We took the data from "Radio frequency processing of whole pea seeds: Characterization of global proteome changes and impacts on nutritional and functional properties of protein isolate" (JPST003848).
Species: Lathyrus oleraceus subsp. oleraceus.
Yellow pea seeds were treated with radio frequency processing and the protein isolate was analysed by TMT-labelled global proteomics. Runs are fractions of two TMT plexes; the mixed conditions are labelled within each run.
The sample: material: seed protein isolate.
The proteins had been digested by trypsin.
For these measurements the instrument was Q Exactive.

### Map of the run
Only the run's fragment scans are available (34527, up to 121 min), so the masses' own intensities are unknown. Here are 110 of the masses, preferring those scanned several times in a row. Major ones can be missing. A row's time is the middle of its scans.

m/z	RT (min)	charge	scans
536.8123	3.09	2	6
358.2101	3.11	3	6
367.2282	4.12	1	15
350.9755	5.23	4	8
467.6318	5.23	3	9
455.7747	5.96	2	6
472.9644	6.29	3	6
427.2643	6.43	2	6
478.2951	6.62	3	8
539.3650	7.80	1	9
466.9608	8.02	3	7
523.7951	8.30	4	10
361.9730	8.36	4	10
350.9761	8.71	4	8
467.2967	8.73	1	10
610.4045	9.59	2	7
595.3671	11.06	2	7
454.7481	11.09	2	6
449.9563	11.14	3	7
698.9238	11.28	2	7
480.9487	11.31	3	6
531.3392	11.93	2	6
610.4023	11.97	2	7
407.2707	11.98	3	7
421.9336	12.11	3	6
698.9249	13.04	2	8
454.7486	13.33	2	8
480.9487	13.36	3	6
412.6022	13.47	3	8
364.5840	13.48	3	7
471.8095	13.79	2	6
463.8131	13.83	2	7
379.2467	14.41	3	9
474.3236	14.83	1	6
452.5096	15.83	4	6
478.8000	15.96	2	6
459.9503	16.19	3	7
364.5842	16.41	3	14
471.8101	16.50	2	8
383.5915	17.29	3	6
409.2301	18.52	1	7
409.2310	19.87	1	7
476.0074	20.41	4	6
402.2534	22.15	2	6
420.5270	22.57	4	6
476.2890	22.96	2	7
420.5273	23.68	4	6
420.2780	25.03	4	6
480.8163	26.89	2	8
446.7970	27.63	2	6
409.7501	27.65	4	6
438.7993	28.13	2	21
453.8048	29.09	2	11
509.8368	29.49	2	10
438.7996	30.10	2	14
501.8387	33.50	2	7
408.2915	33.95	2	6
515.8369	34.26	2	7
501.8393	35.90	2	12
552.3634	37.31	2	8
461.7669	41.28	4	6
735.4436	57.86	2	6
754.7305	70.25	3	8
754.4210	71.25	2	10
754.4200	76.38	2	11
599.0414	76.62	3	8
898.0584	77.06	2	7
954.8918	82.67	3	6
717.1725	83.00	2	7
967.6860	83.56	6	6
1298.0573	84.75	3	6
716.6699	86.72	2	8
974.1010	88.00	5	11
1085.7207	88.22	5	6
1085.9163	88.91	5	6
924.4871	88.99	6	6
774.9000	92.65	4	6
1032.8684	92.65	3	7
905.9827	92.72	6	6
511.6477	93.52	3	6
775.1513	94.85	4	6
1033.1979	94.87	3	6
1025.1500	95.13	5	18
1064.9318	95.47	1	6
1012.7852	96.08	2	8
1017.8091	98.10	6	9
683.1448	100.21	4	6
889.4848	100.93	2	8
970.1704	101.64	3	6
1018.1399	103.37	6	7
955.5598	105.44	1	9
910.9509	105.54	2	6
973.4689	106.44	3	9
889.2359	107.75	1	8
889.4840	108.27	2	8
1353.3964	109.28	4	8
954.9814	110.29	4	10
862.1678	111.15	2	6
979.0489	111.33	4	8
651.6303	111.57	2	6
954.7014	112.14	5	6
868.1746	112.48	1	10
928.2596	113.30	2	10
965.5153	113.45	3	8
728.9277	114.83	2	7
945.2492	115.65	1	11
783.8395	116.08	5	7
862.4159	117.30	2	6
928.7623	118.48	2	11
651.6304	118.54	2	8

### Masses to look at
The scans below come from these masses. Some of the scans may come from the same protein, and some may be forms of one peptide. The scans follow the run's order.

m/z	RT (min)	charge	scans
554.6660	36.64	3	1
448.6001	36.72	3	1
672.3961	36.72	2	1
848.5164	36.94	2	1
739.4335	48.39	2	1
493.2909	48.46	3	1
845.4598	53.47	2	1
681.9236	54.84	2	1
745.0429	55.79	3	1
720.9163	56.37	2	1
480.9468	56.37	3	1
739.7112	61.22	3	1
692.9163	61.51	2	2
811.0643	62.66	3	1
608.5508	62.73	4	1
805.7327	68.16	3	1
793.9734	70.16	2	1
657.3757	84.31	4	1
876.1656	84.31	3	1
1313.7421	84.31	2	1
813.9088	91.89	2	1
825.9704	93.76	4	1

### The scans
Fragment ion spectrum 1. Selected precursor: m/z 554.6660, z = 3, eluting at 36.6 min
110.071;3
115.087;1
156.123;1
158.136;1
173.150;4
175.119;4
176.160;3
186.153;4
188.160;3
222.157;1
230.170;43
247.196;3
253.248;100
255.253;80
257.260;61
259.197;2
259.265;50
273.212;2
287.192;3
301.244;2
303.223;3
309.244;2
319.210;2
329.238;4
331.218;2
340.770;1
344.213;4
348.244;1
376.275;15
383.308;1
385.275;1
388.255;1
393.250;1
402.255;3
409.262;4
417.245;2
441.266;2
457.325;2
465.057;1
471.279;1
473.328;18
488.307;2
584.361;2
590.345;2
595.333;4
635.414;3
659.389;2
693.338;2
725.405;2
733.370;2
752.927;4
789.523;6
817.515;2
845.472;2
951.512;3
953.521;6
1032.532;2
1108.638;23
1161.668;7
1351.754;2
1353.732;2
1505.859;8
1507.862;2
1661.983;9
Identified fragments: 376.275 = y1 +K[+229.1629], 473.328 = y2 +P, 659.389 = y4 +GE, 845.472 = y5 +W, 331.218 = b1 +[+229.1629]-T, 817.515 = b3 +K[+229.1629]E, 409.262 = b3++, 595.333 = b6++ +WGE, 584.361 = y3-H2O, 303.223 = a1, 789.523 = a3, 1661.983 = precursor, 230.170 = cleaved tag
Best hit: [+229.1629]-TK[+229.1629]EWGEPK[+229.1629]
Estimated probability: 90%
Close rivals: n/a

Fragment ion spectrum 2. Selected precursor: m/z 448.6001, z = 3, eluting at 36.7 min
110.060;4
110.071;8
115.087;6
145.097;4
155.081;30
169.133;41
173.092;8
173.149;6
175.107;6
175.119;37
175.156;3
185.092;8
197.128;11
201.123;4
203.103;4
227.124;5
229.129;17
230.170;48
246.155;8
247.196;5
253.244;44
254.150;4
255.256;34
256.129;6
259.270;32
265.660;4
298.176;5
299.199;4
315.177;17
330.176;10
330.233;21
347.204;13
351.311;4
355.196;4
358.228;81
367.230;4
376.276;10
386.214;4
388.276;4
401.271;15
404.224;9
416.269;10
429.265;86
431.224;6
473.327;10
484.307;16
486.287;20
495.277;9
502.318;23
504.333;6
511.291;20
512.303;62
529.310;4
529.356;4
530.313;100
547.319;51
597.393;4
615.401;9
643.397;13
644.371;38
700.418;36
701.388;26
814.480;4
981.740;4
Identified fragments: 175.119 = y1 +R, 246.155 = y2 +A, 347.204 = y3 +T, 547.319 = y5 +VT, 644.371 = y6 +P, 701.388 = y7 +G, 814.480 = y8 +L, 358.228 = b1 +[+229.1629]-Q, 429.265 = b2 +A, 530.313 = b3 +T, 643.397 = b4 +L, 700.418 = b5 +G, 229.129 = y2-NH3, 330.176 = y3-NH3, 431.224 = y4-NH3, 529.310 = y5-H2O, 512.303 = b3-H2O, 330.233 = a1, 401.271 = a2, 502.318 = a3, 615.401 = a4, 145.097 = int. AT-CO, 155.081 = int. GP, 169.133 = int. PV-CO, 173.092 = int. AT, 175.107 = int. TT-CO, 185.092 = int. TT-H2O, 197.128 = int. PV, 201.123 = int. VT, 203.103 = int. TT, 254.150 = int. GPV, 298.176 = int. PVT, 355.196 = int. GPVT, 230.170 = cleaved tag
Best hit: [+229.1629]-QATLGPVTTAR
Estimated probability: 99%
Close rivals: n/a

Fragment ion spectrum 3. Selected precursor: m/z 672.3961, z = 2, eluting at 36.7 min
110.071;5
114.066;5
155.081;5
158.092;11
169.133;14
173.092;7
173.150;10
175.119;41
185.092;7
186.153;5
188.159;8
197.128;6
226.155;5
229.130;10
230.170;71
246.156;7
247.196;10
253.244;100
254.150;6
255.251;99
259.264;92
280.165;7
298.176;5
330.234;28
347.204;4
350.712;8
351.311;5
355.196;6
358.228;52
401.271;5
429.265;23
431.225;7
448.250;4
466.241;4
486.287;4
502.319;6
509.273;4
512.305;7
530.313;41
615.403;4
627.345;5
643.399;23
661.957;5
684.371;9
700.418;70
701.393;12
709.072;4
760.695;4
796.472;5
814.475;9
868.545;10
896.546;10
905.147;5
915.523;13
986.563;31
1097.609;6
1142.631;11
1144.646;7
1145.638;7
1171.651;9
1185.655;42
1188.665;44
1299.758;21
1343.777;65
The same neutral mass as scan 2, at another charge and at about the same time. The peaks in common include that scan's b3, b4, b5, y1, y2, y3, y7 and y8.
Identified fragments: 175.119 = y1 +R, 246.156 = y2 +A, 347.204 = y3 +T, 448.250 = y4 +T, 701.393 = y7 +GPV, 814.475 = y8 +L, 915.523 = y9 +T, 986.563 = y10 +A, 358.228 = b1 +[+229.1629]-Q, 429.265 = b2 +A, 530.313 = b3 +T, 643.399 = b4 +L, 700.418 = b5 +G, 896.546 = b7 +PV, 158.092 = y1-NH3, 229.130 = y2-NH3, 431.225 = y4-NH3, 627.345 = y6-NH3, 684.371 = y7-NH3, 796.472 = y8-H2O, 512.305 = b3-H2O, 330.234 = a1, 401.271 = a2, 502.319 = a3, 615.403 = a4, 868.545 = a7, 1343.777 = precursor, 254.150 = int. GPV, 280.165 = int. PVT-H2O, 298.176 = int. PVT, 355.196 = int. GPVT, 230.170 = cleaved tag
Best hit: [+229.1629]-QATLGPVTTAR
Estimated probability: 99%
Close rivals: n/a

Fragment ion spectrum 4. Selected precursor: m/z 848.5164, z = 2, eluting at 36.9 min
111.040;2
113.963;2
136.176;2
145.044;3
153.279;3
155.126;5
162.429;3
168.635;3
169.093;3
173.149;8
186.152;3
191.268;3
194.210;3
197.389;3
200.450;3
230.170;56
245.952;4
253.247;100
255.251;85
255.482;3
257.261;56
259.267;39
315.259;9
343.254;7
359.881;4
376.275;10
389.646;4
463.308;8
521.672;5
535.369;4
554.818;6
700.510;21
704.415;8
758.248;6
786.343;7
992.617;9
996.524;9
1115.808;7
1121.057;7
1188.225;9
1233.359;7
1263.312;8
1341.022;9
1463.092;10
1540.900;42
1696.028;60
Identified fragments: 376.275 = y1 +K[+229.1629], 463.308 = y2 +S, 704.415 = y5 +GPS, 996.524 = y7 +YE, 343.254 = b1 +[+229.1629]-I, 700.510 = b2 +K[+229.1629], 992.617 = b4 +YE, 315.259 = a1, 1696.028 = precursor, 230.170 = cleaved tag
Best hit: [+229.1629]-IK[+229.1629]YEGPSSK[+229.1629]
Estimated probability: 90%
Close rivals: n/a

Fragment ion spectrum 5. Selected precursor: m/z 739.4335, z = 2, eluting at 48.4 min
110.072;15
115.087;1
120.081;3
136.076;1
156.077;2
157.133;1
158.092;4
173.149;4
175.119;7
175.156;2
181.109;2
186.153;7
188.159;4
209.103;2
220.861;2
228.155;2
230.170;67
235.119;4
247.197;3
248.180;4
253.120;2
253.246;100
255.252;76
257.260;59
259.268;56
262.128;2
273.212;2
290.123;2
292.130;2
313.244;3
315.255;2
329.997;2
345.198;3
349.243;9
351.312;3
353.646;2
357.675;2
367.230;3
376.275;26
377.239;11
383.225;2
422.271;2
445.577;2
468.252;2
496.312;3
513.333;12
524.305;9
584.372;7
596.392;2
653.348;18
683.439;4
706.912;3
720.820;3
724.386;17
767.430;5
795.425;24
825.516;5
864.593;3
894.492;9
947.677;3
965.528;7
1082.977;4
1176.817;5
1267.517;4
Identified fragments: 376.275 = y1 +K[+229.1629], 513.333 = y2 +H, 584.372 = y3 +A, 683.439 = y4 +V, 825.516 = y6 +AA, 377.239 = b1 +[+229.1629]-F, 524.305 = b2 +F, 653.348 = b3 +E, 724.386 = b4 +A, 795.425 = b5 +A, 894.492 = b6 +V, 965.528 = b7 +A, 349.243 = a1, 496.312 = a2, 767.430 = a5, 110.072 = imm H, 120.081 = imm F, 230.170 = cleaved tag
Best hit: [+229.1629]-FFEAAVAHK[+229.1629]
Estimated probability: 99%
Close rivals: n/a

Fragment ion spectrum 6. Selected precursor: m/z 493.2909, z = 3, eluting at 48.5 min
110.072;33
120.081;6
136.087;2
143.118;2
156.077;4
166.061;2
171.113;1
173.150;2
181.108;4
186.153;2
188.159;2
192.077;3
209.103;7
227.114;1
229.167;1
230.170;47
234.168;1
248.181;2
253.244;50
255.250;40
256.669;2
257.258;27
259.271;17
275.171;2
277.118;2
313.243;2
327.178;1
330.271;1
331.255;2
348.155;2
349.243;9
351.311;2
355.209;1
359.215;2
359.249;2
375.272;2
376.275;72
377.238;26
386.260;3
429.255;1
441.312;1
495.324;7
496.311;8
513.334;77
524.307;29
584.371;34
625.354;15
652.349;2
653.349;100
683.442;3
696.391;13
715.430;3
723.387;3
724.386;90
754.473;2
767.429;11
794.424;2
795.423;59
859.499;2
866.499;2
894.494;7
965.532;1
Same neutral mass as scan 5, in a different charge state and at about the same time. Recurring here: scan 5's b4, b5, b6, b7, y1, y2, y3 and y4.
Identified fragments: 376.275 = y1 +K[+229.1629], 513.334 = y2 +H, 584.371 = y3 +A, 683.442 = y4 +V, 754.473 = y5 +A, 377.238 = b1 +[+229.1629]-F, 524.307 = b2 +F, 653.349 = b3 +E, 724.386 = b4 +A, 795.423 = b5 +A, 894.494 = b6 +V, 965.532 = b7 +A, 359.249 = y1-NH3, 495.324 = y2-H2O, 349.243 = a1, 496.311 = a2, 625.354 = a3, 696.391 = a4, 767.429 = a5, 866.499 = a6, 143.118 = int. AV-CO, 171.113 = int. AV, 181.108 = int. AH-CO, 209.103 = int. AH, 277.118 = int. FE, 348.155 = int. FEA, 110.072 = imm H, 120.081 = imm F, 230.170 = cleaved tag
Best hit: [+229.1629]-FFEAAVAHK[+229.1629]
Estimated probability: 99%
Close rivals: n/a

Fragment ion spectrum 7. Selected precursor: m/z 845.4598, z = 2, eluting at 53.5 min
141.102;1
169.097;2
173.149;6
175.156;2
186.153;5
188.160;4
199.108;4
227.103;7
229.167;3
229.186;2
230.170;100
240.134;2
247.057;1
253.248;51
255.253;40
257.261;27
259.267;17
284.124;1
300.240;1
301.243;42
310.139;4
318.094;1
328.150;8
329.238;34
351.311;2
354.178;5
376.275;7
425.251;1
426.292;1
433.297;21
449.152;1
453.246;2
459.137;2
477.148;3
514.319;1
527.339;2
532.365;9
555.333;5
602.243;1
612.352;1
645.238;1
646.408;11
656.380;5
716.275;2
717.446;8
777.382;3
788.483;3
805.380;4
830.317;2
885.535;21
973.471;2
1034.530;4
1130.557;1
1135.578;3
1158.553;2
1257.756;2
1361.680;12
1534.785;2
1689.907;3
Identified fragments: 376.275 = y1 +K[+229.1629], 433.297 = y2 +G, 532.365 = y3 +V, 646.408 = y4 +N, 717.446 = y5 +A, 788.483 = y6 +A, 885.535 = y7 +P, 1034.530 = y8 +C[+45.9877], 1135.578 = y9 +T, 1361.680 = y11 +PE, 329.238 = b1 +[+229.1629]-V, 426.292 = b2 +P, 555.333 = b3 +E, 656.380 = b4 +T, 805.380 = b5 +C[+45.9877], 973.471 = b7 +PA, 1158.553 = b9 +AN, 301.243 = a1, 527.339 = a3, 777.382 = a5, 1130.557 = a9, 1689.907 = precursor, 240.134 = int. PAA, 310.139 = int. PET-H2O, 318.094 = int. C[+45.9877]PA, 328.150 = int. PET, 354.178 = int. PAAN, 453.246 = int. PAANV, 477.148 = int. PETC[+45.9877], 645.238 = int. PETC[+45.9877]PA, 230.170 = cleaved tag
Best hit: [+229.1629]-VPETC[+45.9877]PAANVGK[+229.1629]
Estimated probability: 90%
Close rivals: n/a

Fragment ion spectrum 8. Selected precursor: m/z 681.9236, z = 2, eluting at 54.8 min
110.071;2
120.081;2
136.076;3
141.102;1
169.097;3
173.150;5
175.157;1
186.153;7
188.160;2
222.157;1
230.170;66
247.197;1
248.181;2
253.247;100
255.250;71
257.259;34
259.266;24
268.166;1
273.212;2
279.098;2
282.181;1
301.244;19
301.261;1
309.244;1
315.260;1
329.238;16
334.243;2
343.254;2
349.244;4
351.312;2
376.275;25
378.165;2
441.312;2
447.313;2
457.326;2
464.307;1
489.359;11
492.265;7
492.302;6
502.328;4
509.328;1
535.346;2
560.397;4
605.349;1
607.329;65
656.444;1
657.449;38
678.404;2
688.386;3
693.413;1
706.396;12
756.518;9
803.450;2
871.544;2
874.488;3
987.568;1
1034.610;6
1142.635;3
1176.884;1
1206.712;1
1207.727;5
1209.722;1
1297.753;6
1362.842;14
Identified fragments: 376.275 = y1 +K[+229.1629], 489.359 = y2 +I, 560.397 = y3 +A, 657.449 = y4 +P, 756.518 = y5 +V, 871.544 = y6 +D, 1034.610 = y7 +Y, 329.238 = b1 +[+229.1629]-V, 492.302 = b2 +Y, 607.329 = b3 +D, 706.396 = b4 +V, 803.450 = b5 +P, 874.488 = b6 +A, 987.568 = b7 +I, 688.386 = b4-H2O, 301.244 = a1, 464.307 = a2, 678.404 = a4, 1362.842 = precursor, 268.166 = int. VPA, 282.181 = int. PAI, 378.165 = int. YDV, 136.076 = imm Y, 230.170 = cleaved tag
Best hit: [+229.1629]-VYDVPAIK[+229.1629]
Estimated probability: 99%
Close rivals: n/a

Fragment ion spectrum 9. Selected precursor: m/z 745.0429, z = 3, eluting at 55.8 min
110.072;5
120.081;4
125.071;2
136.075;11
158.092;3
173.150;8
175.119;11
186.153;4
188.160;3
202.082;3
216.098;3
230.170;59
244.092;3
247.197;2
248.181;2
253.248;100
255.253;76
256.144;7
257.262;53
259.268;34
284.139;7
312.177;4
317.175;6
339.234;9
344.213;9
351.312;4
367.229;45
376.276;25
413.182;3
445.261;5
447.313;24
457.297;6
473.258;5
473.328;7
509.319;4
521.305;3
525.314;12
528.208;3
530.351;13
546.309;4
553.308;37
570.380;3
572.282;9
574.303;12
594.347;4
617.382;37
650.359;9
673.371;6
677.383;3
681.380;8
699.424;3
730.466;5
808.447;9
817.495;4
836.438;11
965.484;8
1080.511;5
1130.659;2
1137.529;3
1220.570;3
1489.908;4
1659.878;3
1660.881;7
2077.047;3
Identified fragments: 376.276 = y1 +K[+229.1629], 447.313 = y2 +A, 594.347 = y3 +M[+15.9949], 681.380 = y4 +S, 367.229 = b1 +[+229.1629]-H, 553.308 = b2 +W, 650.359 = b3 +P, 836.438 = b4 +W, 965.484 = b5 +E, 1080.511 = b6 +D, 1137.529 = b7 +G, 530.351 = y3-CH4SO, 617.382 = y4-CH4SO, 730.466 = y5-CH4SO, 817.495 = y6-CH4SO, 1220.570 = b8-H2O, 339.234 = a1, 525.314 = a2, 808.447 = a4, 413.182 = int. PWE, 528.208 = int. PWED, 110.072 = imm H, 230.170 = cleaved tag
Best hit: [+229.1629]-HWPWEDGTNSLSM[+15.9949]AK[+229.1629]
Estimated probability: 99%
Close rivals: n/a
Probable co-eluting peptide: [+229.1629]-TNEVYFFK[+229.1629]GDYYAR, charge 3, m/z 744.39; its peaks: 175.119 = y1, 445.261 = b2, 572.282 = y4, 574.303 = b3, 673.371 = b4, 1659.878 = b10

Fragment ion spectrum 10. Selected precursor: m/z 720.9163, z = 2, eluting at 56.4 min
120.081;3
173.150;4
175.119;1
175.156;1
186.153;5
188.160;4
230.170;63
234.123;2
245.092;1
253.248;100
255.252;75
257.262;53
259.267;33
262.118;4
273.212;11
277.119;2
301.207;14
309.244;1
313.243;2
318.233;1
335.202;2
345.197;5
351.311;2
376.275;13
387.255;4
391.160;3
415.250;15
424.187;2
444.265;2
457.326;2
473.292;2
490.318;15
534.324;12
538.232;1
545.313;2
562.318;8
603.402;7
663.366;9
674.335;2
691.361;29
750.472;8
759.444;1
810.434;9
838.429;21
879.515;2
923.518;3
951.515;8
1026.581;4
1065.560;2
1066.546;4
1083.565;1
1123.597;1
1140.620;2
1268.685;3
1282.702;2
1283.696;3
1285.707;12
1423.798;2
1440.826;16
Identified fragments: 376.275 = y1 +K[+229.1629], 490.318 = y2 +N, 603.402 = y3 +I, 750.472 = y4 +F, 879.515 = y5 +E, 1026.581 = y6 +F, 1140.620 = y7 +N, 301.207 = b1 +[+229.1629]-A, 415.250 = b2 +N, 562.318 = b3 +F, 691.361 = b4 +E, 838.429 = b5 +F, 951.515 = b6 +I, 1065.560 = b7 +N, 473.292 = y2-NH3, 1123.597 = y7-NH3, 674.335 = b4-NH3, 273.212 = a1, 387.255 = a2, 534.324 = a3, 663.366 = a4, 810.434 = a5, 923.518 = a6, 1440.826 = precursor, 391.160 = int. NFE, 424.187 = int. FEF, 538.232 = int. NFEF, 120.081 = imm F, 230.170 = cleaved tag
Best hit: [+229.1629]-ANFEFINK[+229.1629]
Estimated probability: 99%
Close rivals: n/a

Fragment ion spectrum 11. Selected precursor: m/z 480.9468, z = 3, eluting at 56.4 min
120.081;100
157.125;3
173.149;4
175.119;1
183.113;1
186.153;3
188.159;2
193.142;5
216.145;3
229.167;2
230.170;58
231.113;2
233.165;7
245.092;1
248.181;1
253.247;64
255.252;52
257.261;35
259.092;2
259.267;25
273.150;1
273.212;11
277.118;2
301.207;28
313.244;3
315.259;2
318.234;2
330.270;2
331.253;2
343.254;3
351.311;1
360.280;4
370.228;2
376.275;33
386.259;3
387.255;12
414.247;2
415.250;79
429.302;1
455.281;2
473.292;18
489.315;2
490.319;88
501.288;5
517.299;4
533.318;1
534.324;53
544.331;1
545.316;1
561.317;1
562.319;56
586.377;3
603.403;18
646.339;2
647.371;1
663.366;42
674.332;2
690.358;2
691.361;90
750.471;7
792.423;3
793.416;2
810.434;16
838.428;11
Same neutral mass as scan 10, in a different charge state and at about the same time. The peaks in common include that scan's b2, b3, b4, b5, y1, y2, y3 and y4.
Identified fragments: 376.275 = y1 +K[+229.1629], 490.319 = y2 +N, 603.403 = y3 +I, 750.471 = y4 +F, 301.207 = b1 +[+229.1629]-A, 415.250 = b2 +N, 562.319 = b3 +F, 691.361 = b4 +E, 838.428 = b5 +F, 473.292 = y2-NH3, 586.377 = y3-NH3, 674.332 = b4-NH3, 273.212 = a1, 387.255 = a2, 534.324 = a3, 663.366 = a4, 810.434 = a5, 277.118 = int. FE, 120.081 = imm F, 230.170 = cleaved tag
Best hit: [+229.1629]-ANFEFINK[+229.1629]
Estimated probability: 99%
Close rivals: n/a

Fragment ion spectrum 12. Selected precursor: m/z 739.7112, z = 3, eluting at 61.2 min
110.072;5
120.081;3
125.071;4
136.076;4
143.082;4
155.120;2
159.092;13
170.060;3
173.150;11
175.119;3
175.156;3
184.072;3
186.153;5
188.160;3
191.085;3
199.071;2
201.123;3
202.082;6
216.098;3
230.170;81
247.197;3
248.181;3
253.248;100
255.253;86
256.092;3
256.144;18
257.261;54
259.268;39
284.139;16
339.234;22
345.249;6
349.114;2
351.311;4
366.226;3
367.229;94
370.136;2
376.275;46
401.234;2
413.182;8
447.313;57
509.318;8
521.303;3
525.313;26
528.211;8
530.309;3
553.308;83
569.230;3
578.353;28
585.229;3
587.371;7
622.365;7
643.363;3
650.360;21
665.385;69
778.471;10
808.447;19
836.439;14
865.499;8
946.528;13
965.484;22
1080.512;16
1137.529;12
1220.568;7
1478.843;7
Against scan 9, the neutral mass is about 16.00 Da lighter. The peaks in common include that scan's b2, b3, b4, b5, b6, b7, y1 and y2. Moved by the same mass: scan 9's y3 to 578.353, y4 to 665.385.
Identified fragments: 376.275 = y1 +K[+229.1629], 447.313 = y2 +A, 578.353 = y3 +M, 665.385 = y4 +S, 778.471 = y5 +L, 865.499 = y6 +S, 367.229 = b1 +[+229.1629]-H, 553.308 = b2 +W, 650.360 = b3 +P, 836.439 = b4 +W, 965.484 = b5 +E, 1080.512 = b6 +D, 1137.529 = b7 +G, 1220.568 = b8-H2O, 339.234 = a1, 525.313 = a2, 622.365 = a3, 808.447 = a4, 184.072 = int. NS-H2O, 201.123 = int. SL, 202.082 = int. NS, 216.098 = int. TN, 256.144 = int. WP-CO, 284.139 = int. WP, 413.182 = int. PWE, 528.211 = int. PWED, 585.229 = int. PWEDG, 110.072 = imm H, 159.092 = imm W, 230.170 = cleaved tag
Best hit: [+229.1629]-HWPWEDGTNSLSMAK[+229.1629]
Estimated probability: 99%
Close rivals: n/a

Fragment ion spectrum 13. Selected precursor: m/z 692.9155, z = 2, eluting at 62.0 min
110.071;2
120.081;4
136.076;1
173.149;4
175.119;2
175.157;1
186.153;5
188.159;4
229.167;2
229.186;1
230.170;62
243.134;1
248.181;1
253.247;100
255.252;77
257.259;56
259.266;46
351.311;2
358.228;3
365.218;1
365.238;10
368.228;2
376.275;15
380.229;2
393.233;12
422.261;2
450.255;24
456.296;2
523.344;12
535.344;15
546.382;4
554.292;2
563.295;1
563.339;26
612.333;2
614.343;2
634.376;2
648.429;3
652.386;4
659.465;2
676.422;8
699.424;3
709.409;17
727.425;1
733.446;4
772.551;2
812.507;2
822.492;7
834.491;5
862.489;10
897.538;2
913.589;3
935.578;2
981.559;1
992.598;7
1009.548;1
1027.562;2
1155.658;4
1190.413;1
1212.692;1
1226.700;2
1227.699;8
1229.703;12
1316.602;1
Identified fragments: 376.275 = y1 +K[+229.1629], 523.344 = y2 +F, 652.386 = y3 +E, 709.409 = y4 +G, 822.492 = y5 +I, 935.578 = y6 +L, 992.598 = y7 +G, 393.233 = b1 +[+229.1629]-Y, 450.255 = b2 +G, 563.339 = b3 +L, 676.422 = b4 +I, 733.446 = b5 +G, 862.489 = b6 +E, 1009.548 = b7 +F, 634.376 = y3-H2O, 365.238 = a1, 422.261 = a2, 535.344 = a3, 648.429 = a4, 834.491 = a6, 981.559 = a7, 120.081 = imm F, 136.076 = imm Y, 230.170 = cleaved tag
Best hit: [+229.1629]-YGLIGEFK[+229.1629]
Estimated probability: 99%
Close rivals: n/a

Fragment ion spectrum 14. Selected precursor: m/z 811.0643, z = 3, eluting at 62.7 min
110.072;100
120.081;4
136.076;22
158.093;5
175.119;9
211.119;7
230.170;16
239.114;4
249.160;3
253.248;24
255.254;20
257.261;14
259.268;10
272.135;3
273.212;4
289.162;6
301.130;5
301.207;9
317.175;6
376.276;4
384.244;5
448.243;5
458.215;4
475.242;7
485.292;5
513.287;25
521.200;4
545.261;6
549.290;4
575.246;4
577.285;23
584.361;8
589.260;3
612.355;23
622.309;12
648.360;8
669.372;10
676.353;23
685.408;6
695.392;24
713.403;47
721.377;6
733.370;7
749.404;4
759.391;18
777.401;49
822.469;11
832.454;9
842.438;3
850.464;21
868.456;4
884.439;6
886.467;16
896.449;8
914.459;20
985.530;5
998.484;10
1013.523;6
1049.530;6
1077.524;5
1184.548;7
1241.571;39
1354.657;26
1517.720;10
Identified fragments: 175.119 = y1 +R, 289.162 = y3 +GG, 475.242 = y4 +W, 622.309 = y5 +F, 721.377 = y6 +V, 884.439 = y7 +Y, 998.484 = y8 +N, 1184.548 = y10 +GE, 1241.571 = y11 +G, 1354.657 = y12 +L, 1517.720 = y13 +Y, 301.207 = b1 +[+229.1629]-A, 448.243 = b2 +M[+15.9949], 577.285 = b3 +E, 676.353 = b4 +V, 777.401 = b5 +T, 914.459 = b6 +H, 1077.524 = b7 +Y, 158.093 = y1-NH3, 272.135 = y3-NH3, 458.215 = y4-NH3, 384.244 = b2-CH4SO, 513.287 = b3-CH4SO, 612.355 = b4-CH4SO, 713.403 = b5-CH4SO, 759.391 = b5-H2O, 850.464 = b6-CH4SO, 896.449 = b6-H2O, 1013.523 = b7-CH4SO, 273.212 = a1, 549.290 = a3, 648.360 = a4, 749.404 = a5, 886.467 = a6, 1049.530 = a7, 211.119 = int. TH-CO, 239.114 = int. TH, 301.130 = int. HY, 110.072 = imm H, 120.081 = imm F, 136.076 = imm Y, 230.170 = cleaved tag
Best hit: [+229.1629]-AM[+15.9949]EVTHYLGGENYVFWGGR
Estimated probability: 99%
Close rivals: n/a

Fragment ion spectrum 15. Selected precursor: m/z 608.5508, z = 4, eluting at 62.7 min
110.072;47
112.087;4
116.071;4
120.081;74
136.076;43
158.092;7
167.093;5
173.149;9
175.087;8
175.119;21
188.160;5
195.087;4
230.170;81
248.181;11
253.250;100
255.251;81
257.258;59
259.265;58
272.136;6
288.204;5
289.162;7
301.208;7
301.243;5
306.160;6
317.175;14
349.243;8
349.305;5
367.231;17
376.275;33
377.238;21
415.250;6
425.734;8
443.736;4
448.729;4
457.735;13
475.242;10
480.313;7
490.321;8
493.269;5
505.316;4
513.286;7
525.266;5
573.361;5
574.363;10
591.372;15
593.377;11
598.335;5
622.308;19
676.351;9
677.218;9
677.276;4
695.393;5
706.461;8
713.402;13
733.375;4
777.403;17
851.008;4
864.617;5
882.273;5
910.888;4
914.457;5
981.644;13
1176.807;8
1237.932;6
Same neutral mass as scan 14, in a different charge state and at about the same time. Shared peaks include that scan's b1, b4, b5, b6, y1, y3, y4 and y5.
Identified fragments: 175.119 = y1 +R, 289.162 = y3 +GG, 475.242 = y4 +W, 622.308 = y5 +F, 301.208 = b1 +[+229.1629]-A, 676.351 = b4 +M[+15.9949]EV, 777.403 = b5 +T, 914.457 = b6 +H, 457.735 = b6++, 158.092 = y1-NH3, 272.136 = y3-NH3, 513.286 = b3-CH4SO, 713.402 = b5-CH4SO, 448.729 = b6-H2O++, 110.072 = imm H, 112.087 = imm R-NH3, 120.081 = imm F, 136.076 = imm Y, 230.170 = cleaved tag
Best hit: [+229.1629]-AM[+15.9949]EVTHYLGGENYVFWGGR
Estimated probability: 90%
Close rivals: n/a

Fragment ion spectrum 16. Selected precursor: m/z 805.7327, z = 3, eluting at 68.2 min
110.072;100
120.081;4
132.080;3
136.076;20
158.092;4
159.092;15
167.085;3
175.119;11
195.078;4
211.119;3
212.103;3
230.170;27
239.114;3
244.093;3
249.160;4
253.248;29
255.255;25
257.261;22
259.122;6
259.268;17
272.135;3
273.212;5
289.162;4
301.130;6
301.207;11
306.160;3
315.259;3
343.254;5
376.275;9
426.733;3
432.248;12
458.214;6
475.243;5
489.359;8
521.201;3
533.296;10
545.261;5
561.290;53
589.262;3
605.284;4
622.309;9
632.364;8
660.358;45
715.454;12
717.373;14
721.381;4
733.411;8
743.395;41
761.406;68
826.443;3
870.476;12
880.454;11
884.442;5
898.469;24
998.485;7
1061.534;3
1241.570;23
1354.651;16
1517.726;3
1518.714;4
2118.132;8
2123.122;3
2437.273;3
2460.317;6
Compared with scan 14, this peptide measures about 15.99 Da lighter. Recurring here: that scan's y4, y5, y6, y7, y8, y11, y12 and y13. Shifted by that mass: scan 14's b2 to 432.248, b3 to 561.290, b4 to 660.358, b5 to 761.406, b6 to 898.469.
Identified fragments: 175.119 = y1 +R, 289.162 = y3 +GG, 475.243 = y4 +W, 622.309 = y5 +F, 721.381 = y6 +V, 884.442 = y7 +Y, 998.485 = y8 +N, 1241.570 = y11 +GGE, 1354.651 = y12 +L, 1517.726 = y13 +Y, 301.207 = b1 +[+229.1629]-A, 432.248 = b2 +M, 561.290 = b3 +E, 660.358 = b4 +V, 761.406 = b5 +T, 898.469 = b6 +H, 1061.534 = b7 +Y, 158.092 = y1-NH3, 272.135 = y3-NH3, 458.214 = y4-NH3, 605.284 = y5-NH3, 743.395 = b5-H2O, 880.454 = b6-H2O, 273.212 = a1, 533.296 = a3, 632.364 = a4, 733.411 = a5, 870.476 = a6, 211.119 = int. TH-CO, 239.114 = int. TH, 244.093 = int. EN, 301.130 = int. HY, 110.072 = imm H, 120.081 = imm F, 136.076 = imm Y, 159.092 = imm W, 230.170 = cleaved tag
Best hit: [+229.1629]-AMEVTHYLGGENYVFWGGR
Estimated probability: 99%
Close rivals: n/a

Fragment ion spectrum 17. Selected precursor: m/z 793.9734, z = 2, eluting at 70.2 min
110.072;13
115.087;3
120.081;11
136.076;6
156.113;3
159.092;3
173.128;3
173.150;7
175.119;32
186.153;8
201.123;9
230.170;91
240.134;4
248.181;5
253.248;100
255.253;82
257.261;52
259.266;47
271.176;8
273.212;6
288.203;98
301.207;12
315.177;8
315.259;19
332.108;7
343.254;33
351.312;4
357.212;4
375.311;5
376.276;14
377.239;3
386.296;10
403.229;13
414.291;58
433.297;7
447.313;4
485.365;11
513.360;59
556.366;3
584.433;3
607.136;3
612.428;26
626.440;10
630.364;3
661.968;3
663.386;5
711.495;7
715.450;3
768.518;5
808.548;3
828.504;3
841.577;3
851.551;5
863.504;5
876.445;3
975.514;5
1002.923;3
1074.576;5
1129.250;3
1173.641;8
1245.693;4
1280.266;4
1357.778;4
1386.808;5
Identified fragments: 175.119 = y1 +R, 288.203 = y2 +I, 403.229 = y3 +D, 876.445 = y8, 975.514 = y9 +V, 1074.576 = y10 +V, 1173.641 = y11 +V, 343.254 = b1 +[+229.1629]-L, 414.291 = b2 +A, 513.360 = b3 +V, 612.428 = b4 +V, 711.495 = b5 +V, 768.518 = b6 +G, 271.176 = y2-NH3, 851.551 = b7-H2O, 315.259 = a1, 386.296 = a2, 485.365 = a3, 584.433 = a4, 173.128 = int. TV-CO, 201.123 = int. TV, 332.108 = int. TDD, 357.212 = int. VVGT, 230.170 = cleaved tag
Best hit: [+229.1629]-LAVVVGTVTDDIR
Estimated probability: 99%
Close rivals: n/a

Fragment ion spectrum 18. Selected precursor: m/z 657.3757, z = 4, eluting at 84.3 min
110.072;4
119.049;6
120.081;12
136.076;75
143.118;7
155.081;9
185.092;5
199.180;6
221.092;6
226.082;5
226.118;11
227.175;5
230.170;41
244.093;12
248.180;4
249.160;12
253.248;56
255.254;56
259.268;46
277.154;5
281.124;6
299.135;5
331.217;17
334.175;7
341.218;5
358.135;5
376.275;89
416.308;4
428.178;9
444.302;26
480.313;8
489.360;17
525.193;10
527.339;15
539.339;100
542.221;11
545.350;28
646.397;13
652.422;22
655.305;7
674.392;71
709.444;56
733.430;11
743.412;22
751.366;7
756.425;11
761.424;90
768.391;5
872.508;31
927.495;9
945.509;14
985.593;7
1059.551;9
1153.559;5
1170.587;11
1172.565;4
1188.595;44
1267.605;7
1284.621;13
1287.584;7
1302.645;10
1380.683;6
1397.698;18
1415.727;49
Identified fragments: 376.275 = y1 +K[+229.1629], 539.339 = y2 +Y, 652.422 = y3 +L, 709.444 = y4 +G, 872.508 = y5 +Y, 985.593 = y6 +L, 331.217 = b1 +[+229.1629]-T, 444.302 = b2 +L, 545.350 = b3 +T, 674.392 = b4 +E, 761.424 = b5 +S, 945.509 = b7 +PS, 1059.551 = b8 +N, 1188.595 = b9 +E, 1302.645 = b10 +N, 1415.727 = b11 +L, 527.339 = b3-H2O, 743.412 = b5-H2O, 927.495 = b7-H2O, 1170.587 = b9-H2O, 1284.621 = b10-H2O, 1397.698 = b11-H2O, 416.308 = a2, 646.397 = a4, 733.430 = a5, 185.092 = int. SP, 199.180 = int. LL-CO, 221.092 = int. YG, 226.082 = int. NE-H2O, 227.175 = int. LL, 244.093 = int. NE, 249.160 = int. LY-CO, 277.154 = int. LY, 281.124 = int. PSN-H2O, 299.135 = int. PSN, 334.175 = int. LYG, 341.218 = int. NLL, 358.135 = int. NEN, 428.178 = int. PSNE, 542.221 = int. PSNEN, 655.305 = int. PSNENL, 136.076 = imm Y, 230.170 = cleaved tag
Best hit: [+229.1629]-TLTESPSNENLLILYGLYK[+229.1629]
Estimated probability: 99%
Close rivals: n/a

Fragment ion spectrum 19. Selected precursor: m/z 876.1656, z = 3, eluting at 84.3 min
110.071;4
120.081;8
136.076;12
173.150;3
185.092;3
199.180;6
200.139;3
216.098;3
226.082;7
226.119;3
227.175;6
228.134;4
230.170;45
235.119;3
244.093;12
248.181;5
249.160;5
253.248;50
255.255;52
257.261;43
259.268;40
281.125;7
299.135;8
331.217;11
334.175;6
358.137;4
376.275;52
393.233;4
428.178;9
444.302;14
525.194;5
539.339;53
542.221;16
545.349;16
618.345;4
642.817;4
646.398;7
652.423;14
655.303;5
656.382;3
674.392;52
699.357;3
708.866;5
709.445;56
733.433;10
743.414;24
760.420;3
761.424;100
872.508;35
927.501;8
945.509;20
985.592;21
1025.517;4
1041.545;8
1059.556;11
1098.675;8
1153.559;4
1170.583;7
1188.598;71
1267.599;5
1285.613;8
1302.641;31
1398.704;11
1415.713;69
Same neutral mass as scan 18, at another charge and at about the same time. The peaks in common include scan 18's b10, b11, y1, y2, y3, y4, y5 and y6.
Identified fragments: 376.275 = y1 +K[+229.1629], 539.339 = y2 +Y, 652.423 = y3 +L, 709.445 = y4 +G, 872.508 = y5 +Y, 985.592 = y6 +L, 1098.675 = y7 +I, 331.217 = b1 +[+229.1629]-T, 444.302 = b2 +L, 545.349 = b3 +T, 674.392 = b4 +E, 761.424 = b5 +S, 945.509 = b7 +PS, 1059.556 = b8 +N, 1188.598 = b9 +E, 1302.641 = b10 +N, 1415.713 = b11 +L, 656.382 = b4-H2O, 743.414 = b5-H2O, 927.501 = b7-H2O, 1041.545 = b8-H2O, 1170.583 = b9-H2O, 1285.613 = b10-NH3, 1398.704 = b11-NH3, 646.398 = a4, 733.433 = a5, 185.092 = int. SP, 199.180 = int. LL-CO, 200.139 = int. NL-CO, 216.098 = int. NE-CO, 226.082 = int. NE-H2O, 227.175 = int. LL, 228.134 = int. NL, 244.093 = int. NE, 281.125 = int. PSN-H2O, 299.135 = int. PSN, 334.175 = int. LYG, 358.137 = int. NEN, 428.178 = int. PSNE, 542.221 = int. PSNEN, 655.303 = int. PSNENL, 136.076 = imm Y, 230.170 = cleaved tag
Best hit: [+229.1629]-TLTESPSNENLLILYGLYK[+229.1629]
Estimated probability: 99%
Close rivals: n/a

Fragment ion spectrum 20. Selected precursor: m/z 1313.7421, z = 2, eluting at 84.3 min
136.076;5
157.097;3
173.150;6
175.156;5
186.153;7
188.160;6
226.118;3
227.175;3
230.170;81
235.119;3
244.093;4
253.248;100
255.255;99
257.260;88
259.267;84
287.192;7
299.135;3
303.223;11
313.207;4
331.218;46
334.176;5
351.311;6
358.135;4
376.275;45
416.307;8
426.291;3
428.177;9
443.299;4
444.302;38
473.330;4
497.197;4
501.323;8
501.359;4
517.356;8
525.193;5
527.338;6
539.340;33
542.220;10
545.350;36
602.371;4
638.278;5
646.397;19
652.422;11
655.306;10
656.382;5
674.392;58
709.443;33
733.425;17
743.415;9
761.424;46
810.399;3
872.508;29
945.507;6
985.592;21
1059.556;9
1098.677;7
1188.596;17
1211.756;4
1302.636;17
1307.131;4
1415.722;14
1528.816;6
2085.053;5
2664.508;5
Same neutral mass as scan 18, in a different charge state and at about the same time. Recurring here: scan 18's b10, b11, y1, y2, y3, y4, y5 and y6.
Identified fragments: 376.275 = y1 +K[+229.1629], 539.340 = y2 +Y, 652.422 = y3 +L, 709.443 = y4 +G, 872.508 = y5 +Y, 985.592 = y6 +L, 1098.677 = y7 +I, 1211.756 = y8 +L, 331.218 = b1 +[+229.1629]-T, 444.302 = b2 +L, 545.350 = b3 +T, 674.392 = b4 +E, 761.424 = b5 +S, 945.507 = b7 +PS, 1059.556 = b8 +N, 1188.596 = b9 +E, 1302.636 = b10 +N, 1415.722 = b11 +L, 1528.816 = b12 +L, 426.291 = b2-H2O, 527.338 = b3-H2O, 656.382 = b4-H2O, 743.415 = b5-H2O, 303.223 = a1, 416.307 = a2, 517.356 = a3, 646.397 = a4, 733.425 = a5, 227.175 = int. LL, 244.093 = int. NE, 299.135 = int. PSN, 334.176 = int. LYG, 358.135 = int. NEN, 428.177 = int. PSNE, 542.220 = int. PSNEN, 655.306 = int. PSNENL, 136.076 = imm Y, 230.170 = cleaved tag
Best hit: [+229.1629]-TLTESPSNENLLILYGLYK[+229.1629]
Estimated probability: 99%
Close rivals: n/a

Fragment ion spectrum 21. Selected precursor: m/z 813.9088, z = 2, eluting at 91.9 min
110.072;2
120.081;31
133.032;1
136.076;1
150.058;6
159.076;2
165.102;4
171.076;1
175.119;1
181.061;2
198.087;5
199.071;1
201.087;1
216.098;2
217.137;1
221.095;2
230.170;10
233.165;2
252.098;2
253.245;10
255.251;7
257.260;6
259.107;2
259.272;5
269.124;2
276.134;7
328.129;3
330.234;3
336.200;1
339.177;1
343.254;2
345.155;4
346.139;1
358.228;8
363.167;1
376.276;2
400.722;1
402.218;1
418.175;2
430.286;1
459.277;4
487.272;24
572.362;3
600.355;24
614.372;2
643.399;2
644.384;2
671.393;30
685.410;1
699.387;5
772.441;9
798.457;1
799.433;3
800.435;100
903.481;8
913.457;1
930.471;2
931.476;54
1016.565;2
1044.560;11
Identified fragments: 150.058 = y1 +M, 221.095 = y2 +A, 358.228 = b1 +[+229.1629]-Q, 487.272 = b2 +E, 600.355 = b3 +L, 671.393 = b4 +A, 800.435 = b5 +E, 931.476 = b6 +M, 1044.560 = b7 +I, 418.175 = y4-H2O, 913.457 = b6-H2O, 330.234 = a1, 459.277 = a2, 572.362 = a3, 643.399 = a4, 772.441 = a5, 903.481 = a6, 1016.565 = a7, 159.076 = int. SA, 198.087 = int. QS-H2O, 201.087 = int. AE, 216.098 = int. QS, 276.134 = int. FQ, 345.155 = int. FQS-H2O, 363.167 = int. FQS, 120.081 = imm F, 230.170 = cleaved tag
Best hit: [+229.1629]-QELAEMIFQSAM
Estimated probability: 99%
Close rivals: n/a

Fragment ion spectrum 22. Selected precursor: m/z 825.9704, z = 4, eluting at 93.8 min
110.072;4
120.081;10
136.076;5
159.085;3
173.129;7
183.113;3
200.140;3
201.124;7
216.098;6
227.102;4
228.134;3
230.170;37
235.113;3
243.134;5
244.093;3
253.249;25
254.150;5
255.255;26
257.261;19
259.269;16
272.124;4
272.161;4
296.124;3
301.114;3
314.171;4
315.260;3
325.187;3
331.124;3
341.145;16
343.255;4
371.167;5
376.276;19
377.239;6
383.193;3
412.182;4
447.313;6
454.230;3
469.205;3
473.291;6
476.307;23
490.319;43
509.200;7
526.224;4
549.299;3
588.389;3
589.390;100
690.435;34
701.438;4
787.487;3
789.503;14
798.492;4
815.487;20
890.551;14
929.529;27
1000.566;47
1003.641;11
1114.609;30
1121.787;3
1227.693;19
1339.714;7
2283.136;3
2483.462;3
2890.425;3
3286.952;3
Identified fragments: 376.276 = y1 +K[+229.1629], 490.319 = y2 +N, 690.435 = y4 +TV, 789.503 = y5 +V, 890.551 = y6 +T, 1003.641 = y7 +L, 377.239 = b1 +[+229.1629]-F, 476.307 = b2 +V, 589.390 = b3 +L, 815.487 = b5 +PE, 929.529 = b6 +N, 1000.566 = b7 +A, 1114.609 = b8 +N, 1227.693 = b9 +I, 473.291 = y2-NH3, 1339.714 = b10-NH3, 787.487 = a5, 173.129 = int. IS-CO, 183.113 = int. IS-H2O, 200.140 = int. NI-CO, 201.124 = int. IS, 216.098 = int. SQ, 227.102 = int. PE, 228.134 = int. NI, 243.134 = int. IE, 244.093 = int. EN, 254.150 = int. AIS-H2O, 272.124 = int. DGV, 272.161 = int. AIS, 301.114 = int. QDG, 314.171 = int. IEA, 331.124 = int. SQD, 341.145 = int. PEN, 412.182 = int. PENA, 454.230 = int. LPEN, 526.224 = int. PENAN, 120.081 = imm F, 230.170 = cleaved tag
Best hit: [+229.1629]-FVLPENANIEAISAISQDGVLTVTVNK[+229.1629]
Estimated probability: 99%
Close rivals: n/a

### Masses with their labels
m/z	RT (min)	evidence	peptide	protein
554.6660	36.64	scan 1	[+229.1629]-TK[+229.1629]EWGEPK[+229.1629]	Xylose isomerase (A0A9D4XA28)
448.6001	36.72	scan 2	[+229.1629]-QATLGPVTTAR	ACB domain-containing protein (A0A9D4YET4)
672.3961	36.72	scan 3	[+229.1629]-QATLGPVTTAR	ACB domain-containing protein (A0A9D4YET4)
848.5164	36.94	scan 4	[+229.1629]-IK[+229.1629]YEGPSSK[+229.1629]	Xylose isomerase (A0A9D4XA28)
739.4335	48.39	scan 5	[+229.1629]-FFEAAVAHK[+229.1629]	Xylose isomerase (A0A9D4XA28)
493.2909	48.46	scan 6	[+229.1629]-FFEAAVAHK[+229.1629]	Xylose isomerase (A0A9D4XA28)
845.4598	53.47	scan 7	[+229.1629]-VPETC[+45.9877]PAANVGK[+229.1629]	Xylose isomerase (A0A9D4XA28)
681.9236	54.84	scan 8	[+229.1629]-VYDVPAIK[+229.1629]	60S ribosomal protein L18 (A0A9D5AAL6)
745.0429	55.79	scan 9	[+229.1629]-HWPWEDGTNSLSM[+15.9949]AK[+229.1629]	Xylose isomerase (A0A9D4XA28)
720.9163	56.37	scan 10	[+229.1629]-ANFEFINK[+229.1629]	Xylose isomerase (A0A9D4XA28)
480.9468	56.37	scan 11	[+229.1629]-ANFEFINK[+229.1629]	Xylose isomerase (A0A9D4XA28)
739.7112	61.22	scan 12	[+229.1629]-HWPWEDGTNSLSMAK[+229.1629]	Xylose isomerase (A0A9D4XA28)
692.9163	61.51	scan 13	[+229.1629]-YGLIGEFK[+229.1629]	Xylose isomerase (A0A9D4XA28)
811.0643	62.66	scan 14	[+229.1629]-AM[+15.9949]EVTHYLGGENYVFWGGR	Xylose isomerase (A0A9D4XA28)
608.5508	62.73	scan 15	[+229.1629]-AM[+15.9949]EVTHYLGGENYVFWGGR	Xylose isomerase (A0A9D4XA28)
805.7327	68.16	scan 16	[+229.1629]-AMEVTHYLGGENYVFWGGR	Xylose isomerase (A0A9D4XA28)
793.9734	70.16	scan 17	[+229.1629]-LAVVVGTVTDDIR	60S ribosomal protein L18 (A0A9D5AAL6)
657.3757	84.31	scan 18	[+229.1629]-TLTESPSNENLLILYGLYK[+229.1629]	ACB domain-containing protein (A0A9D4YET4)
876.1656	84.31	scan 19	[+229.1629]-TLTESPSNENLLILYGLYK[+229.1629]	ACB domain-containing protein (A0A9D4YET4)
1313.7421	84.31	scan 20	[+229.1629]-TLTESPSNENLLILYGLYK[+229.1629]	ACB domain-containing protein (A0A9D4YET4)
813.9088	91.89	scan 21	[+229.1629]-QELAEMIFQSAM	Xylose isomerase (A0A9D4XA28)
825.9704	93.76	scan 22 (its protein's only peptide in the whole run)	[+229.1629]-FVLPENANIEAISAISQDGVLTVTVNK[+229.1629]	HSP17.7 (rests on one peptide)

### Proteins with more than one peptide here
- Scans 1, 4, 5, 6, 7, 9, 10, 11, 12, 13, 14, 15, 16 and 21: 9 peptides of Xylose isomerase (KIW84_040385, A0A9D4XA28). These scans cover residues 25-36, 54-62, 109-123, 128-135, 216-234, 255-263, 300-307, 455-462 and 468-479 of its 479 residues.
- Scans 2, 3, 18, 19 and 20: 2 peptides of ACB domain-containing protein (KIW84_024132, A0A9D4YET4). These scans cover residues 52-81 of its 126 residues.
- Scans 8 and 17: 2 peptides of 60S ribosomal protein L18 (KIW84_064091, A0A9D5AAL6). These scans cover residues 103-123 of its 212 residues.